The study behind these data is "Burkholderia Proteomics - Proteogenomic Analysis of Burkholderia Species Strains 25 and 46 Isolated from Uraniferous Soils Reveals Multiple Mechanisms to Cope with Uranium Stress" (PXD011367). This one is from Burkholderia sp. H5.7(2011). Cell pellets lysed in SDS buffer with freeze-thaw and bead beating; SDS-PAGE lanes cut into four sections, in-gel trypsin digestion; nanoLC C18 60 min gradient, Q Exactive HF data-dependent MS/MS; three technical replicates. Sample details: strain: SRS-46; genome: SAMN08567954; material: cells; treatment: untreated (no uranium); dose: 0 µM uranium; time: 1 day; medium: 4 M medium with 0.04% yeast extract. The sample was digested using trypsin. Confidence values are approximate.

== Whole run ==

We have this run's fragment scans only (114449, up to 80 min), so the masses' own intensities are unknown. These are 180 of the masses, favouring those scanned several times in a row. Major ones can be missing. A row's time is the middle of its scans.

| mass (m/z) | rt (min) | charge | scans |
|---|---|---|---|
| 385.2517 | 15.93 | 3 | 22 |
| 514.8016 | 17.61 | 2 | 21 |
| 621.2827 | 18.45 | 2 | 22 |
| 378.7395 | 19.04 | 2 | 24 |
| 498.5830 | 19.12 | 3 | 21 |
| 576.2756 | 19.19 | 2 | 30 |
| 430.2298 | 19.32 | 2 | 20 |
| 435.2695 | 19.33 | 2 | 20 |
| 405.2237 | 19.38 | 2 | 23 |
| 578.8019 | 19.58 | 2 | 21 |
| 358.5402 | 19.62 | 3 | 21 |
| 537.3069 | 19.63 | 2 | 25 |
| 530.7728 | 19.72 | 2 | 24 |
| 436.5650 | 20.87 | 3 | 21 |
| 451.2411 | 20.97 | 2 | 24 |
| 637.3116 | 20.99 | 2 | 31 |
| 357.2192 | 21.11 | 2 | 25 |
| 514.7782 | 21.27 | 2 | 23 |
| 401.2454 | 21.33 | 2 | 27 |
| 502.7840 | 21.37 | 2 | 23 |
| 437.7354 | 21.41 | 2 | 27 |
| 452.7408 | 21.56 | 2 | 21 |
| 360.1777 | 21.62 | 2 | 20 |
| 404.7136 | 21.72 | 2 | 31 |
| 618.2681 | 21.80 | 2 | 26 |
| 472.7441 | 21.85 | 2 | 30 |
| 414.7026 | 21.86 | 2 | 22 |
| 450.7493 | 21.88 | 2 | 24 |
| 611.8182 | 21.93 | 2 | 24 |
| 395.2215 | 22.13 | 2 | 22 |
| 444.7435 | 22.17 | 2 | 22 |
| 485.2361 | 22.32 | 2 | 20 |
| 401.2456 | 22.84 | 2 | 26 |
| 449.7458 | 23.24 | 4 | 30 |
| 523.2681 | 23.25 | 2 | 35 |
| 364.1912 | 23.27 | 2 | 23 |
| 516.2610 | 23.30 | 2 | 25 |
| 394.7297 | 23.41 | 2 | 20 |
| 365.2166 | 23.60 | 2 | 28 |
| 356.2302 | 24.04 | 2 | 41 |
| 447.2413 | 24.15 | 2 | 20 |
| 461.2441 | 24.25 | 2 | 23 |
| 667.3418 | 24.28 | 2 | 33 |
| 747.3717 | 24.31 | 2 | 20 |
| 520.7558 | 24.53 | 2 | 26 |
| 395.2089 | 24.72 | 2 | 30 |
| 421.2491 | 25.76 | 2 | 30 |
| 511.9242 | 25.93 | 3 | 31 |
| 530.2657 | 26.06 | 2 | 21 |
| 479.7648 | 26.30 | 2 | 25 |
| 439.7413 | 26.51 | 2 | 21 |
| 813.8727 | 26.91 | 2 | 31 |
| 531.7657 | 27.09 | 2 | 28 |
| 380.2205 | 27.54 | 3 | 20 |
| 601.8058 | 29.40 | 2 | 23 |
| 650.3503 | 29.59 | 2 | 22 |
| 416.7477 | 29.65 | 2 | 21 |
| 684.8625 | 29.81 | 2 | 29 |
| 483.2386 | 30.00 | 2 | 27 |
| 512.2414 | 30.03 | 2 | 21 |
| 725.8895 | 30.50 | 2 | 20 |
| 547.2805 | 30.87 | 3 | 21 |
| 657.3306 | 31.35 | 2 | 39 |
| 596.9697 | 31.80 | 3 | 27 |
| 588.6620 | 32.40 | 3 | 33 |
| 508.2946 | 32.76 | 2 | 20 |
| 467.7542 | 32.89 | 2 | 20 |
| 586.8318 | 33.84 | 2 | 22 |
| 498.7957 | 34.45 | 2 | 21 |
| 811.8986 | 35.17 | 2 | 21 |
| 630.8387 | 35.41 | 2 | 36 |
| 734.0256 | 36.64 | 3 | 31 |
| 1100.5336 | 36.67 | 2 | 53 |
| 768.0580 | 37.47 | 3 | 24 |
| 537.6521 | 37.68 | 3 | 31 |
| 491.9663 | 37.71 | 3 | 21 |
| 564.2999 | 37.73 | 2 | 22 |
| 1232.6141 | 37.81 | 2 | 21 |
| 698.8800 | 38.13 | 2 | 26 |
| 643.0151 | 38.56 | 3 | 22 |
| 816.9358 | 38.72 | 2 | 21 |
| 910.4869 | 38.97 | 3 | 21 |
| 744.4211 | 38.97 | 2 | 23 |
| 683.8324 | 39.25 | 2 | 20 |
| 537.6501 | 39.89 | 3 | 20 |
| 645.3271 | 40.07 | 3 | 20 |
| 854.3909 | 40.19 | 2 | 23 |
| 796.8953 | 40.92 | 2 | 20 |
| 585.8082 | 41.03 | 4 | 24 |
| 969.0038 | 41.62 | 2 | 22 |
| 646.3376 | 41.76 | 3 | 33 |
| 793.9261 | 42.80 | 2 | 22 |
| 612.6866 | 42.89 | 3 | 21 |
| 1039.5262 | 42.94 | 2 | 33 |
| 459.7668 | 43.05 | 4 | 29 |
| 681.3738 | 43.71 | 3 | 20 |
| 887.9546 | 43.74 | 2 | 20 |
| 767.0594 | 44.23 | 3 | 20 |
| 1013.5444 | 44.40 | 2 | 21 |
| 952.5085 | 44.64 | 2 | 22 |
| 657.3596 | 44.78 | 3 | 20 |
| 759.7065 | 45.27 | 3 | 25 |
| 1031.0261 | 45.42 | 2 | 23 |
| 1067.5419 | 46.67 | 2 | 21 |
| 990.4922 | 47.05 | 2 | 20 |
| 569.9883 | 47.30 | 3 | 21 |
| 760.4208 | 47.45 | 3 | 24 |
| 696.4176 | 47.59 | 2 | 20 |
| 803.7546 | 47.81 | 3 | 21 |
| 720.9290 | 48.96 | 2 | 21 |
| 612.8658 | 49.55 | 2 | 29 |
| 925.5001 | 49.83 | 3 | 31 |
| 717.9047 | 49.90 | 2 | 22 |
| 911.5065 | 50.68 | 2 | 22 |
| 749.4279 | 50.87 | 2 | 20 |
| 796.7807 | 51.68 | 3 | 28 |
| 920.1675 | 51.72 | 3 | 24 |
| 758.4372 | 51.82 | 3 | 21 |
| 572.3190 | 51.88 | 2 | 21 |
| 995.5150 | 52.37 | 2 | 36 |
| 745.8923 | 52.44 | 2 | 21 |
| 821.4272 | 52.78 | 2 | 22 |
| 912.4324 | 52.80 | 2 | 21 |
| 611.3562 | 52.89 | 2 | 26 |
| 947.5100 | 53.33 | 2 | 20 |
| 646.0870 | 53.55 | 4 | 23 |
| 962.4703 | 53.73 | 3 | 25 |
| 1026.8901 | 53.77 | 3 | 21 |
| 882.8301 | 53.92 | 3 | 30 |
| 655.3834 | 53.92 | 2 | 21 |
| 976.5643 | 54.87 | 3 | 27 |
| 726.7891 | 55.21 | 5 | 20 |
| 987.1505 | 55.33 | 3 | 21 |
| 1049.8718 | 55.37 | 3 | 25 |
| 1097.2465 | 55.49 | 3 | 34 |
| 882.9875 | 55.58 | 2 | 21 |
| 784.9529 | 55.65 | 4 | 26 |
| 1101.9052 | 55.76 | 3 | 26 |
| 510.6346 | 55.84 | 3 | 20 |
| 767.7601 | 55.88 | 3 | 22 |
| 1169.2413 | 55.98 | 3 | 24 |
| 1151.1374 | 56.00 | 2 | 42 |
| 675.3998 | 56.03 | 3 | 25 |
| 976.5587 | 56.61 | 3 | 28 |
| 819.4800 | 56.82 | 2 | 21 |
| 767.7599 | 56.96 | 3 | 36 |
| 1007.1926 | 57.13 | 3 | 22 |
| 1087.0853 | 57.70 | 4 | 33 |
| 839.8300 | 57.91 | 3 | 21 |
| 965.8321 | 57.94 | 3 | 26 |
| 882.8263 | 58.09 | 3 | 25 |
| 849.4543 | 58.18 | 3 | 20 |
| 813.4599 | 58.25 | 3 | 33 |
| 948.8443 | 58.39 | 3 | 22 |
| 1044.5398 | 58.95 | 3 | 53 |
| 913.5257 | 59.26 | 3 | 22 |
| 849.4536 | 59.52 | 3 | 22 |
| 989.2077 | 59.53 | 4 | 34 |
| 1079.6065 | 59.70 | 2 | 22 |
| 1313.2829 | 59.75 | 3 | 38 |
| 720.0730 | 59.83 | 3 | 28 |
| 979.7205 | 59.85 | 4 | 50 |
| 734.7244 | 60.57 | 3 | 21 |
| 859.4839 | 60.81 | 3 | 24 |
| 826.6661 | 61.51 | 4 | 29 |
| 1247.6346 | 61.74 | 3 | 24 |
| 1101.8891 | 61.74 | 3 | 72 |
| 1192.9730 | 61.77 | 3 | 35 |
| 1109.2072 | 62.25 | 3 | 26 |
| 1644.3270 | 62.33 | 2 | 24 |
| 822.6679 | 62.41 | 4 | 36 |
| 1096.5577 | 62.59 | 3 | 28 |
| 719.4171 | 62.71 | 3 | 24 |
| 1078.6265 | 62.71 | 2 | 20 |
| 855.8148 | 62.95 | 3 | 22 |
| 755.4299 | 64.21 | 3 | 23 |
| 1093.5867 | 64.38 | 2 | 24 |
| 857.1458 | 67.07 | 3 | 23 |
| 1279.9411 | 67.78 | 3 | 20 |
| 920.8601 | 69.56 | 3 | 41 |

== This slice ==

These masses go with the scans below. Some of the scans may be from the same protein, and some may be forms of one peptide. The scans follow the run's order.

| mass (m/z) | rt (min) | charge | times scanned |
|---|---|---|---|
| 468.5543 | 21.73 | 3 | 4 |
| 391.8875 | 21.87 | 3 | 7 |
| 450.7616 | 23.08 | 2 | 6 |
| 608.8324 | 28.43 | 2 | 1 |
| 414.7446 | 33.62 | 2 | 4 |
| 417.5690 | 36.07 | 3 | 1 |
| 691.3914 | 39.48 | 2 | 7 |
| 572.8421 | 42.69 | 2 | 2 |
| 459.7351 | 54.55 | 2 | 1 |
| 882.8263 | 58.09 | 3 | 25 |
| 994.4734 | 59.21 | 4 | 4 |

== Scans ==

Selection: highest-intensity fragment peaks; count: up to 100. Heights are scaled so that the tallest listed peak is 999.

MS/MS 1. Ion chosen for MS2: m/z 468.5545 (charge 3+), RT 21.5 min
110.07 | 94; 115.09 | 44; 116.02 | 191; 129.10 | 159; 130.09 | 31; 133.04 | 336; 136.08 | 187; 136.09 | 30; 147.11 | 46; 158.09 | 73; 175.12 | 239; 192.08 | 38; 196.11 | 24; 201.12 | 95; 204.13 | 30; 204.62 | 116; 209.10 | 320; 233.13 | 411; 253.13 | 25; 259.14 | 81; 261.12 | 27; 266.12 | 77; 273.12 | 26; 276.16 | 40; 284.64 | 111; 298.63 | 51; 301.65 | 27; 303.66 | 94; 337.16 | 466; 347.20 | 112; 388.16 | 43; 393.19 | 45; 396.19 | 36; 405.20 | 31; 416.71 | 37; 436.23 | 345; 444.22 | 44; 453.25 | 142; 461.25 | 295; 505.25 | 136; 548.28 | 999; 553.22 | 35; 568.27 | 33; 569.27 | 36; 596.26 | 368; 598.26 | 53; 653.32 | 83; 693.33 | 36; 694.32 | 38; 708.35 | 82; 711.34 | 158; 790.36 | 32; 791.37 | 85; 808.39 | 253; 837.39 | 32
Fragment matches: 175.12 y1; 276.16 y2; 347.20 y3; 461.25 y4; 548.28 y5; 711.34 y6; 808.39 y7; 209.10 b2; 337.16 b3; 436.23 b4; 596.26 b5; 298.63 b5 2+; 158.09 y1-NH3; 259.14 y2-NH3; 444.22 y4-NH3; 693.33 y6-H2O; 694.32 y6-NH3; 791.37 y7-NH3; 396.19 y7-NH3 2+; 568.27 a5; 233.13 int PY-CO; 261.12 int PY; 266.12 int HQ; 273.12 int SNA; 388.16 int QVC(+57.02); 110.07 imm. H; 133.04 imm. C(cam); 136.08 imm. Y
Interpretation: AHQVC(+57.02)PYSNATR
How sure: high

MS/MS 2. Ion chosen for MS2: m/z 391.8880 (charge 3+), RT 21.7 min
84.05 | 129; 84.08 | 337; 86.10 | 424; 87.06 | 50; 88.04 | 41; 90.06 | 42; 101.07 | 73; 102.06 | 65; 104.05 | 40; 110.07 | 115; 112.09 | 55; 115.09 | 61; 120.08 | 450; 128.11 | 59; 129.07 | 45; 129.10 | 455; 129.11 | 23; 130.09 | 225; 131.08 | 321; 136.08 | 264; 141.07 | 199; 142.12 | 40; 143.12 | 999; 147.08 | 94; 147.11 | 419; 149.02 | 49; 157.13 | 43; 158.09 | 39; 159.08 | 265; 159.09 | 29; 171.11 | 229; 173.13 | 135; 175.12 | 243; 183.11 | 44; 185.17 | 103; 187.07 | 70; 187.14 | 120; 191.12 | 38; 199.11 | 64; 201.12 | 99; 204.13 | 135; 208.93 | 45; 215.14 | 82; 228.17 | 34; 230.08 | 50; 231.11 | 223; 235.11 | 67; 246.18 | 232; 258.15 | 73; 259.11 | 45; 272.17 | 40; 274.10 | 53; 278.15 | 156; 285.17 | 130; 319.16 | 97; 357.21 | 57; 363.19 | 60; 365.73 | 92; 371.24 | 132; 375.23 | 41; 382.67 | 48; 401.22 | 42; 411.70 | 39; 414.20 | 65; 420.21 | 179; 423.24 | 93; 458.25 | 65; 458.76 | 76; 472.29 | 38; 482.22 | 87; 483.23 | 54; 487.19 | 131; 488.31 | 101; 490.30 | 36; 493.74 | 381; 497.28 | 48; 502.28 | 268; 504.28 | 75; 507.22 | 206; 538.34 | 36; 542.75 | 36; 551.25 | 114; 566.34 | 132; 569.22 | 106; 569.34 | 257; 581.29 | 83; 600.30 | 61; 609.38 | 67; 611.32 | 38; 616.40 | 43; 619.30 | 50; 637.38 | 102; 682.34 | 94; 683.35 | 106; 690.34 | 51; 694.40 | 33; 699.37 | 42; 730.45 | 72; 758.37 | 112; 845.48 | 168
Fragment matches: 147.11 y1; 246.18 y2; 375.23 y3; 488.31 y4; 616.40 y5; 730.45 y6; 365.73 y6 2+; 845.48 y7; 423.24 y7 2+; 458.76 y8 2+; 502.28 y9 2+; 171.11 b2; 258.15 b3; 129.10 y1-H2O; 130.09 y1-NH3; 228.17 y2-H2O; 357.21 y3-H2O; 143.12 a2; 274.10 int SAD; 84.05 imm. E-H2O; 84.08 imm. K-NH3; 86.10 imm. L/I; 87.06 imm. N; 88.04 imm. D; 102.06 imm. E
Interpretation: AVSADNKLEVK
How sure: high

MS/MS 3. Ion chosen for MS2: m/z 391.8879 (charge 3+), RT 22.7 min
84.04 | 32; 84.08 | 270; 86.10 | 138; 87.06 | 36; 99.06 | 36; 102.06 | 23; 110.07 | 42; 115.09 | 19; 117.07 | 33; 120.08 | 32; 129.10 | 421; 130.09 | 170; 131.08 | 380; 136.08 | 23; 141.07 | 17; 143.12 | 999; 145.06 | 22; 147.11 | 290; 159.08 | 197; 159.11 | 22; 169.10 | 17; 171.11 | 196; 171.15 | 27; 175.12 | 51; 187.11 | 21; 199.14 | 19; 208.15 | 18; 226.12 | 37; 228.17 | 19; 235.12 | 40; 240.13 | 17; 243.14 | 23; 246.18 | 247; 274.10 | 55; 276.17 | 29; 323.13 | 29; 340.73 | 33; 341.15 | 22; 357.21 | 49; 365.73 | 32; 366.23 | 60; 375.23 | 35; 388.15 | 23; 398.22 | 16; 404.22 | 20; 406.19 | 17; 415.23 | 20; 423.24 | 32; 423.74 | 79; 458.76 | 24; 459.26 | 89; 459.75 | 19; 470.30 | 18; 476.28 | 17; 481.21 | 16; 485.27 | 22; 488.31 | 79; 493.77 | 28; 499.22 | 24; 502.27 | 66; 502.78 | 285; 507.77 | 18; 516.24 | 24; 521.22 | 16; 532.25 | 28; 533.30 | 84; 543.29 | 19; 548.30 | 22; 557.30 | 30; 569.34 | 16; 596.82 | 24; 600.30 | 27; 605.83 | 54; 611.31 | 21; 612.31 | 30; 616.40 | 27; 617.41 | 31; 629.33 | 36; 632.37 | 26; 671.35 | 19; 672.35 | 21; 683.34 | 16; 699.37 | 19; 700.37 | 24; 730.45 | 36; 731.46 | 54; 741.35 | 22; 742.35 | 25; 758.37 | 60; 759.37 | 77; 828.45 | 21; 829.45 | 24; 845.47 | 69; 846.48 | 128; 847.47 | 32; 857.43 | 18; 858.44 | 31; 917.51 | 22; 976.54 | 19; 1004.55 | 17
The same precursor as scan 2. Recurring here: that scan's y4, y5, y6, y6 2+, y7, y7 2+, y8 2+ and y9 2+.
Fragment matches: 147.11 y1; 246.18 y2; 375.23 y3; 488.31 y4; 616.40 y5; 730.45 y6; 365.73 y6 2+; 845.47 y7; 423.24 y7 2+; 458.76 y8 2+; 502.27 y9 2+; 171.11 b2; 129.10 y1-H2O; 130.09 y1-NH3; 228.17 y2-H2O; 357.21 y3-H2O; 470.30 y4-H2O; 828.45 y7-NH3; 493.77 y9-NH3 2+; 543.29 y10-NH3 2+; 240.13 b3-H2O; 143.12 a2; 131.08 int SA-CO; 141.07 int SA-H2O; 159.08 int SA; 159.11 int VS-CO; 169.10 int VS-H2O; 187.11 int VS; 274.10 int SAD; 388.15 int SADN; 485.27 int NKLE; 84.04 imm. E-H2O; 84.08 imm. K-NH3; 86.10 imm. L/I; 87.06 imm. N; 102.06 imm. E
Interpretation: AVSADNKLEVK
How sure: high

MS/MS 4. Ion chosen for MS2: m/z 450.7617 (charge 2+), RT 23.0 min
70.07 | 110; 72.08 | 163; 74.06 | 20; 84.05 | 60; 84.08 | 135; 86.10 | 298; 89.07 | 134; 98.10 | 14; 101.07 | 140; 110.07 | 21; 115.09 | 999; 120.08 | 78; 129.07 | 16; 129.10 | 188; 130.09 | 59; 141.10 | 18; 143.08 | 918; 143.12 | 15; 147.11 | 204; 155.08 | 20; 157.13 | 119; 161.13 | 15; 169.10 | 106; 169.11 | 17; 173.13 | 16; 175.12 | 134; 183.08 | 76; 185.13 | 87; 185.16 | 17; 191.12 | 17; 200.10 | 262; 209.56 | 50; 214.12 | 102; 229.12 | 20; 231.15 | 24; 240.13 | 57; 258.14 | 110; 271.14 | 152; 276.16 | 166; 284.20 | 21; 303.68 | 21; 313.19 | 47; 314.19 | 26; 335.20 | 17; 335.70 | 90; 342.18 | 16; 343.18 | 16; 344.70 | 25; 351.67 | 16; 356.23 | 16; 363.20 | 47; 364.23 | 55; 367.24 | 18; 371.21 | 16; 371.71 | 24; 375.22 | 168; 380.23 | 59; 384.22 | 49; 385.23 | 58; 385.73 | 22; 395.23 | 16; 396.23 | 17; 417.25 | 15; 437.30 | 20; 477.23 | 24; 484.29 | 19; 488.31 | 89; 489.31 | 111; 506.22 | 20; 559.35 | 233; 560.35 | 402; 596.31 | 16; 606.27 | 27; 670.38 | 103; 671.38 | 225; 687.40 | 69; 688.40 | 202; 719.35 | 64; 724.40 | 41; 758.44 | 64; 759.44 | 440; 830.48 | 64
Fragment matches: -
Interpretation: no confident match

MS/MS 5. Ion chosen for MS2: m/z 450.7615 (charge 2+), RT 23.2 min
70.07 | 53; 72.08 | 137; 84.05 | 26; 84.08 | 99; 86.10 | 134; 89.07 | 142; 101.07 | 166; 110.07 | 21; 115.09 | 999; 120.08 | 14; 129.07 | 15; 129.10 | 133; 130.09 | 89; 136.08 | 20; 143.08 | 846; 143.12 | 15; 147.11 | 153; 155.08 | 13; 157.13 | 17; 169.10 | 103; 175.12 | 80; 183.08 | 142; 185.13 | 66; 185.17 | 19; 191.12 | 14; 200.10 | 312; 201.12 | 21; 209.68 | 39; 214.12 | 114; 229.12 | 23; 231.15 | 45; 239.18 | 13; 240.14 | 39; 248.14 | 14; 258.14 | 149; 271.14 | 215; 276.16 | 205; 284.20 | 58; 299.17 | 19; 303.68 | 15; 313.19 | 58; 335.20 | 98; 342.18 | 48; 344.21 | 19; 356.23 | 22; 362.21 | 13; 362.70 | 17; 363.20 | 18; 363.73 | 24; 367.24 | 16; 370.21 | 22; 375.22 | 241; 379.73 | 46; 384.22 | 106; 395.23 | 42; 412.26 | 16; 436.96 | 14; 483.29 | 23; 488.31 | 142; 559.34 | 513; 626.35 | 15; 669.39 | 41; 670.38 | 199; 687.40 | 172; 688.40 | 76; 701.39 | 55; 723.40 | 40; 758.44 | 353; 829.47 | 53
Fragment matches: -
Interpretation: unassigned

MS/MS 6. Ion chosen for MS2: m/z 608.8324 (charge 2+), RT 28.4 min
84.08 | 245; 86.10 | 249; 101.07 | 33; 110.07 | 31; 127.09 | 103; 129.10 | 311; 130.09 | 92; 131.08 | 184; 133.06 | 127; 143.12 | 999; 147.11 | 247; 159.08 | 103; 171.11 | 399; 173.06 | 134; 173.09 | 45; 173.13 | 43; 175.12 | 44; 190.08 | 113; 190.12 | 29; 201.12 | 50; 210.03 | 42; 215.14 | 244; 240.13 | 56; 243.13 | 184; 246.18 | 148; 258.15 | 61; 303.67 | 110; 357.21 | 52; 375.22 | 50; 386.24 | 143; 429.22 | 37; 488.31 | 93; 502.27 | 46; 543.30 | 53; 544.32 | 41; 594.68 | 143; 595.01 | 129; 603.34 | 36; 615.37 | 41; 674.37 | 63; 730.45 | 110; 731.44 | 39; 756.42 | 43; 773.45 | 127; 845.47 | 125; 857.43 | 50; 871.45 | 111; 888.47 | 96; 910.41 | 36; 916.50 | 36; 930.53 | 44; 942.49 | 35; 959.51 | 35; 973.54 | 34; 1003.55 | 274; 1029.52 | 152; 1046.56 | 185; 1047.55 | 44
Against scan 2, this peptide measures about 43.01 Da heavier. Shared peaks include scan 2's b2, b3, y1, y2, y3 and y4. Shifted by that mass: scan 2's y6 to 773.45, y7 to 888.47.
Fragment matches: 147.11 y1; 246.18 y2; 375.22 y3; 488.31 y4; 773.45 y6; 888.47 y7; 959.51 y8; 1046.56 y9; 171.11 b2; 258.15 b3; 129.10 y1-H2O; 130.09 y1-NH3; 357.21 y3-H2O; 756.42 y6-NH3; 871.45 y7-NH3; 942.49 y8-NH3; 1029.52 y9-NH3; 240.13 b3-H2O; 143.12 a2; 131.08 int SA-CO; 159.08 int SA; 215.14 int LE-CO; 243.13 int LE; 84.08 imm. K-NH3; 86.10 imm. L/I
Interpretation: AVSADNK(+43.01)LEVK
How sure: fairly high

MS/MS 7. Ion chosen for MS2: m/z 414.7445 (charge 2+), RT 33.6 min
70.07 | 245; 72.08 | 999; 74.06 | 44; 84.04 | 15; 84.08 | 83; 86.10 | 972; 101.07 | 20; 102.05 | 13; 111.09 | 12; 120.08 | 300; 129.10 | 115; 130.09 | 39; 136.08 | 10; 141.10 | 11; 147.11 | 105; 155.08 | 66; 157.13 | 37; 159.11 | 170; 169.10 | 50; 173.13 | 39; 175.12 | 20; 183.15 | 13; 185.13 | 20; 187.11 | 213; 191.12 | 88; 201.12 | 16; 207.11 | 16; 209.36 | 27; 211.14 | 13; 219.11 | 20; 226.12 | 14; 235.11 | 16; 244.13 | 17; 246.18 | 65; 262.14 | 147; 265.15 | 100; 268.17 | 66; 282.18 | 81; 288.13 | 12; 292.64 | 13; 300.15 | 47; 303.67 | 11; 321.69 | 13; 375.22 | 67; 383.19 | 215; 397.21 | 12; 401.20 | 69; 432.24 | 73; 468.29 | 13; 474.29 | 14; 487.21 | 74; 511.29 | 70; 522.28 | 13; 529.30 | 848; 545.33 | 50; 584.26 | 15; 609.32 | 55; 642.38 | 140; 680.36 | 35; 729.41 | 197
Fragment matches: 147.11 y1; 262.14 y2; 375.22 y3; 432.24 y4; 529.30 y5; 265.15 y5 2+; 642.38 y6; 321.69 y6 2+; 729.41 y7; 187.11 b2; 129.10 y1-H2O; 130.09 y1-NH3; 244.13 y2-H2O; 511.29 y5-H2O; 169.10 b2-H2O; 282.18 b3-H2O; 159.11 a2; 155.08 int PG; 173.13 int SL-CO; 183.15 int LP-CO; 201.12 int SL; 211.14 int LP; 268.17 int LPG; 383.19 int PGLD; 70.07 imm. P; 72.08 imm. V; 84.08 imm. K-NH3; 86.10 imm. L/I
Interpretation: VSLPGLDK
How sure: high

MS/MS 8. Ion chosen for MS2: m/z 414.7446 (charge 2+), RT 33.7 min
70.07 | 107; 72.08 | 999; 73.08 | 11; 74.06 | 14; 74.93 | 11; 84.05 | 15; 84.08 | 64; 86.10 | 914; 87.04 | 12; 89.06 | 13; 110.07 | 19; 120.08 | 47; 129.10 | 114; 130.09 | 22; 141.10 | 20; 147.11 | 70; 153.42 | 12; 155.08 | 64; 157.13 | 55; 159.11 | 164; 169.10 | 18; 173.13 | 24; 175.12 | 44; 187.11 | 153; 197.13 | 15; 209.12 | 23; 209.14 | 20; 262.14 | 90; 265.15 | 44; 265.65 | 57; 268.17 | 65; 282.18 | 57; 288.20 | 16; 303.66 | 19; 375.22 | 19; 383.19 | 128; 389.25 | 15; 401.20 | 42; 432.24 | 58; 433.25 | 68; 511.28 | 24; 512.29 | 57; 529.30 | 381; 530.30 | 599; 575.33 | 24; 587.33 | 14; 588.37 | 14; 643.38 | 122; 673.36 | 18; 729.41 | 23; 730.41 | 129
The same precursor as scan 7 and at about the same time. The peaks in common include that scan's b2, y1, y2, y3, y4, y5, y5 2+ and y7.
Fragment matches: 147.11 y1; 262.14 y2; 375.22 y3; 432.24 y4; 529.30 y5; 265.15 y5 2+; 729.41 y7; 187.11 b2; 129.10 y1-H2O; 130.09 y1-NH3; 511.28 y5-H2O; 169.10 b2-H2O; 282.18 b3-H2O; 159.11 a2; 155.08 int PG; 268.17 int LPG; 383.19 int PGLD; 70.07 imm. P; 72.08 imm. V; 84.08 imm. K-NH3; 86.10 imm. L/I
Interpretation: VSLPGLDK
How sure: high

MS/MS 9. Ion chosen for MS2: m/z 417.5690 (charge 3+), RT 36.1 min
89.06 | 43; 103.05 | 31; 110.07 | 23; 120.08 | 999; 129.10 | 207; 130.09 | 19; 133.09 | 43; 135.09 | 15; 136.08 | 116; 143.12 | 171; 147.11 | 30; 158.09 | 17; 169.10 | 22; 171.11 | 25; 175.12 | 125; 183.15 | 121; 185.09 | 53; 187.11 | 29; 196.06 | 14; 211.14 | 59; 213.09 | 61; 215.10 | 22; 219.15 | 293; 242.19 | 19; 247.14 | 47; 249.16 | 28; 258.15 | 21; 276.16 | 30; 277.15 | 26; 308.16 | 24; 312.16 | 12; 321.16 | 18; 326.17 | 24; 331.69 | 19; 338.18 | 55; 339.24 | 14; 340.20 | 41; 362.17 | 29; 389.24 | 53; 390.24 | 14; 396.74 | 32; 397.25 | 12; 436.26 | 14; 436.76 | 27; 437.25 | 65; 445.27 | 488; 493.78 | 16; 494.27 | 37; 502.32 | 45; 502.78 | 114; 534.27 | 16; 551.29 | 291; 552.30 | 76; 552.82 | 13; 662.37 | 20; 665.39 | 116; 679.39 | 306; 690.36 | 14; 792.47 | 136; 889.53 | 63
Fragment matches: 175.12 y1; 338.18 y2; 437.25 y3; 551.29 y4; 679.39 y5; 340.20 y5 2+; 792.47 y6; 396.74 y6 2+; 889.53 y7; 445.27 y7 2+; 502.78 y8 2+; 247.14 b2; 362.17 b3; 158.09 y1-NH3; 321.16 y2-NH3; 534.27 y4-NH3; 662.37 y5-NH3; 331.69 y5-NH3 2+; 436.76 y7-NH3 2+; 493.78 y8-H2O 2+; 494.27 y8-NH3 2+; 219.15 a2; 183.15 int PL-CO; 185.09 int DP-CO; 187.11 int VD-CO; 211.14 int PL; 213.09 int DP; 215.10 int VD; 242.19 int LK; 312.16 int VDP; 326.17 int DPL; 339.24 int PLK; 120.08 imm. F; 136.08 imm. Y
Interpretation: FVDPLKNVYR
How sure: high

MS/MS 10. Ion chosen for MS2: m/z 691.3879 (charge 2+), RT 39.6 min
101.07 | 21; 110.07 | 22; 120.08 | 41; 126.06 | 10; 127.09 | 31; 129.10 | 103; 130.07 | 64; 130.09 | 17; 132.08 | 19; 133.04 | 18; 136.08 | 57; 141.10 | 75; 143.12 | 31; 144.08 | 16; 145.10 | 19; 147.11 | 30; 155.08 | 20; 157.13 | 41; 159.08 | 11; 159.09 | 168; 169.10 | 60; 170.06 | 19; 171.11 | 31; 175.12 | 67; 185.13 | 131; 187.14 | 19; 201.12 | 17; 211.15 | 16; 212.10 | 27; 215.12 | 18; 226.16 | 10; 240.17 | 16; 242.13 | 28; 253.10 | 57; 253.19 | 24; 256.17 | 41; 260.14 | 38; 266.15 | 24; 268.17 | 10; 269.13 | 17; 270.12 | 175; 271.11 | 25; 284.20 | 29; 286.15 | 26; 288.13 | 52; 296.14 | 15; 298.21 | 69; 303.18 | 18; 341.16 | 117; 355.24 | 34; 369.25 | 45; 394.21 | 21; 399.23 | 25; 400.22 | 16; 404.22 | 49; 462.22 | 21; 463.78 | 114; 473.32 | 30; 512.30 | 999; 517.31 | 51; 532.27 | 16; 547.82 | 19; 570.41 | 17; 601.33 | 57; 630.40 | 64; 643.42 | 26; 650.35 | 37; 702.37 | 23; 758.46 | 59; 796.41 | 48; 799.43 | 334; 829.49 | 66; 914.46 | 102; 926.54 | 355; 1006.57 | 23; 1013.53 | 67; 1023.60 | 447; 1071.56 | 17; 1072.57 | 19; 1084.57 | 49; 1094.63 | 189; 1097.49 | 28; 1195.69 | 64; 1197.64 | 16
Fragment matches: 175.12 y1; 303.18 y2; 404.22 y3; 517.31 y4; 630.40 y5; 758.46 y6; 829.49 y7; 926.54 y8; 463.78 y8 2+; 1023.60 y9; 512.30 y9 2+; 1094.63 y10; 547.82 y10 2+; 1195.69 y11; 288.13 b2; 286.15 y2-NH3; 1006.57 y9-NH3; 270.12 b2-H2O; 341.16 b3-H2O; 260.14 a2; 141.10 int AP-CO; 169.10 int AP; 266.15 int APP; 355.24 int QLL; 394.21 int PPAQ; 101.07 imm. Q; 159.09 imm. W
Interpretation: WTAPPAQLLTQR
How sure: high

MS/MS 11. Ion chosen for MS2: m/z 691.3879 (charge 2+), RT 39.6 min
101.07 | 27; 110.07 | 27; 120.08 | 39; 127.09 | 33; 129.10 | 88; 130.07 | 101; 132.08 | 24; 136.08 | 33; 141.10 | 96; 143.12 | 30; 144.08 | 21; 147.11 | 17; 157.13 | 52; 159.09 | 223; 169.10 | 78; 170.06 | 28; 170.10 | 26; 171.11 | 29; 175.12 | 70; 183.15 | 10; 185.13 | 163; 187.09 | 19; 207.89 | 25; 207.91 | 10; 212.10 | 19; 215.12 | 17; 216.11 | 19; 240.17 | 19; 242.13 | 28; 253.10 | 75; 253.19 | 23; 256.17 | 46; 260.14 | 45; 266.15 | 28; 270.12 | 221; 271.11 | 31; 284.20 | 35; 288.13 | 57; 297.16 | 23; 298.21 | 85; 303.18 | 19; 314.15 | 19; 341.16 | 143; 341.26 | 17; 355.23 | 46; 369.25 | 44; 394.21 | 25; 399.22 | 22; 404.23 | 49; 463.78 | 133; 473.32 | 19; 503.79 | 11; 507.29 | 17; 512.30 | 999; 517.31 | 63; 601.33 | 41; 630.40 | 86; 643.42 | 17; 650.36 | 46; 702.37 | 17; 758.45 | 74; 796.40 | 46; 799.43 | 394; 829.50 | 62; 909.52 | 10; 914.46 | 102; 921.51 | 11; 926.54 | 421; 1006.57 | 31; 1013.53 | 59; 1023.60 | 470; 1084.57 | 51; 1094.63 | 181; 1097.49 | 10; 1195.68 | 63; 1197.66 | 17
Same precursor as scan 10 and at about the same time. The peaks in common include that scan's y6, y7, y8, y8 2+, y9, y9 2+, y10 and y11.
Fragment matches: 175.12 y1; 303.18 y2; 404.23 y3; 517.31 y4; 630.40 y5; 758.45 y6; 829.50 y7; 926.54 y8; 463.78 y8 2+; 1023.60 y9; 512.30 y9 2+; 1094.63 y10; 1195.68 y11; 288.13 b2; 909.52 y8-NH3; 1006.57 y9-NH3; 503.79 y9-NH3 2+; 270.12 b2-H2O; 341.16 b3-H2O; 260.14 a2; 141.10 int AP-CO; 169.10 int AP; 266.15 int APP; 297.16 int PAQ; 355.23 int QLL; 394.21 int PPAQ; 507.29 int PPAQL; 101.07 imm. Q; 159.09 imm. W
Interpretation: WTAPPAQLLTQR
How sure: high

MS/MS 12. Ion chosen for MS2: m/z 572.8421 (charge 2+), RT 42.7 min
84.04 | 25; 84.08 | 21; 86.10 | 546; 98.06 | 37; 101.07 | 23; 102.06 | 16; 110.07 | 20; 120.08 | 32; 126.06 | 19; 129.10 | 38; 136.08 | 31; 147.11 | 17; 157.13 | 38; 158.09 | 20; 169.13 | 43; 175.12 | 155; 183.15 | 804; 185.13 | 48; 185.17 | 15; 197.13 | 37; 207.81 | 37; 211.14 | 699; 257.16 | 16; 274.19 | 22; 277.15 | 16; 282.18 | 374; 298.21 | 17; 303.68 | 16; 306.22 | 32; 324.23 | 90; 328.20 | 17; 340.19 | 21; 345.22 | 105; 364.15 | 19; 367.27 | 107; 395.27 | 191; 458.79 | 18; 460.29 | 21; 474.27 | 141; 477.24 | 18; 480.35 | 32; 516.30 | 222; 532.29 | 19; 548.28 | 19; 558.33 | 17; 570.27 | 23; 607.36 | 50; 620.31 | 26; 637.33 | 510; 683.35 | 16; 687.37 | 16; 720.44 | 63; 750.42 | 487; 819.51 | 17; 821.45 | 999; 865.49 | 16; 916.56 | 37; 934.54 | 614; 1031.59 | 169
Fragment matches: -
Interpretation: no peptide assigned

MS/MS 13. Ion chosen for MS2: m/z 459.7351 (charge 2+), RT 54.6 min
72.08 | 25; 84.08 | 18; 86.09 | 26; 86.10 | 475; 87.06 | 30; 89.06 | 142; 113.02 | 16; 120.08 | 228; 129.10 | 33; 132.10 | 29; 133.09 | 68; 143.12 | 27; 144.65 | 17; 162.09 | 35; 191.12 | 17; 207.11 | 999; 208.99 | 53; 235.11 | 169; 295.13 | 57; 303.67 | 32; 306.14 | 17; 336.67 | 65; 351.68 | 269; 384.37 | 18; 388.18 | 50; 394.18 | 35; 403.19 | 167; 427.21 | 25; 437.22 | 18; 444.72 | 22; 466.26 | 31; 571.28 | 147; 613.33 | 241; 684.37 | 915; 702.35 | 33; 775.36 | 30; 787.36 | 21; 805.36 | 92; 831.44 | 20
Fragment matches: -
Interpretation: none found

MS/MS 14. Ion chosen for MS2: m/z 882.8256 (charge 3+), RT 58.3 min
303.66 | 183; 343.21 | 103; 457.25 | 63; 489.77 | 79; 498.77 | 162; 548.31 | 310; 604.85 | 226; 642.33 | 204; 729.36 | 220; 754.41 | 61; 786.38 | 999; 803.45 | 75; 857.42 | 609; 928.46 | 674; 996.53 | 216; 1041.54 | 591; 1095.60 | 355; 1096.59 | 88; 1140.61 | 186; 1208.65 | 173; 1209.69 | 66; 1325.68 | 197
Fragment matches: -
Interpretation: no reliable match

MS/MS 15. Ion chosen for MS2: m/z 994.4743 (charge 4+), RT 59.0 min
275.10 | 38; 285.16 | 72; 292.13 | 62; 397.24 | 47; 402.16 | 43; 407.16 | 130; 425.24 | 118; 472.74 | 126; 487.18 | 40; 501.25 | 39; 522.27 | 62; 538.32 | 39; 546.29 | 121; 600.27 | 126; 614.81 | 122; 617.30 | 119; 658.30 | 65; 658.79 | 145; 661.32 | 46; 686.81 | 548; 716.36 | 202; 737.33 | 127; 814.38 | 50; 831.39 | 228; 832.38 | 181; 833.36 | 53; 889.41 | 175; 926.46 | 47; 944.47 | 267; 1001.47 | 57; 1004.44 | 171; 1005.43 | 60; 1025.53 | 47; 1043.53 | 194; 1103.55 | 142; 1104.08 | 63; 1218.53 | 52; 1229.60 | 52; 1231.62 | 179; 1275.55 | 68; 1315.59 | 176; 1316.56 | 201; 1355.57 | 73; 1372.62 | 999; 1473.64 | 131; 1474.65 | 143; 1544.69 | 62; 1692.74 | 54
Fragment matches: -
Interpretation: unknown

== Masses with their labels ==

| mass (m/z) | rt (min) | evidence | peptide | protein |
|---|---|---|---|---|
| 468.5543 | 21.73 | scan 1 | AHQVC(+57.02)PYSNATR | Organic hydroperoxide resistance protein (A0A124TG96) |
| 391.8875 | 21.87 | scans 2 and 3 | AVSADNKLEVK | Organic hydroperoxide resistance protein (A0A124TG96) |
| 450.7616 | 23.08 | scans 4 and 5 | unknown | - |
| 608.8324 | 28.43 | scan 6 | AVSADNK(+43.01)LEVK | Organic hydroperoxide resistance protein (A0A124TG96) |
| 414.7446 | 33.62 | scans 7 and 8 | VSLPGLDK | Organic hydroperoxide resistance protein (A0A124TG96) |
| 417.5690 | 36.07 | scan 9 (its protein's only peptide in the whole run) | FVDPLKNVYR | dapE (rests on one peptide) |
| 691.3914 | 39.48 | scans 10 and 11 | WTAPPAQLLTQR | ABC transporter (A0A0J5WNK7) |
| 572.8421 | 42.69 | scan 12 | unknown | - |
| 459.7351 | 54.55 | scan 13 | unknown | - |
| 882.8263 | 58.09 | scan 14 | unknown | - |
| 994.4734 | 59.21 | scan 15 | unknown | - |

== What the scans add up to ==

- Scans 1, 2, 3, 6, 7 and 8: 3 peptides of Organic hydroperoxide resistance protein (BGV66_16115, A0A124TG96, Burkholderia ubonensis). These scans cover residues 19-29, 101-108 and 118-129 of its 139 residues.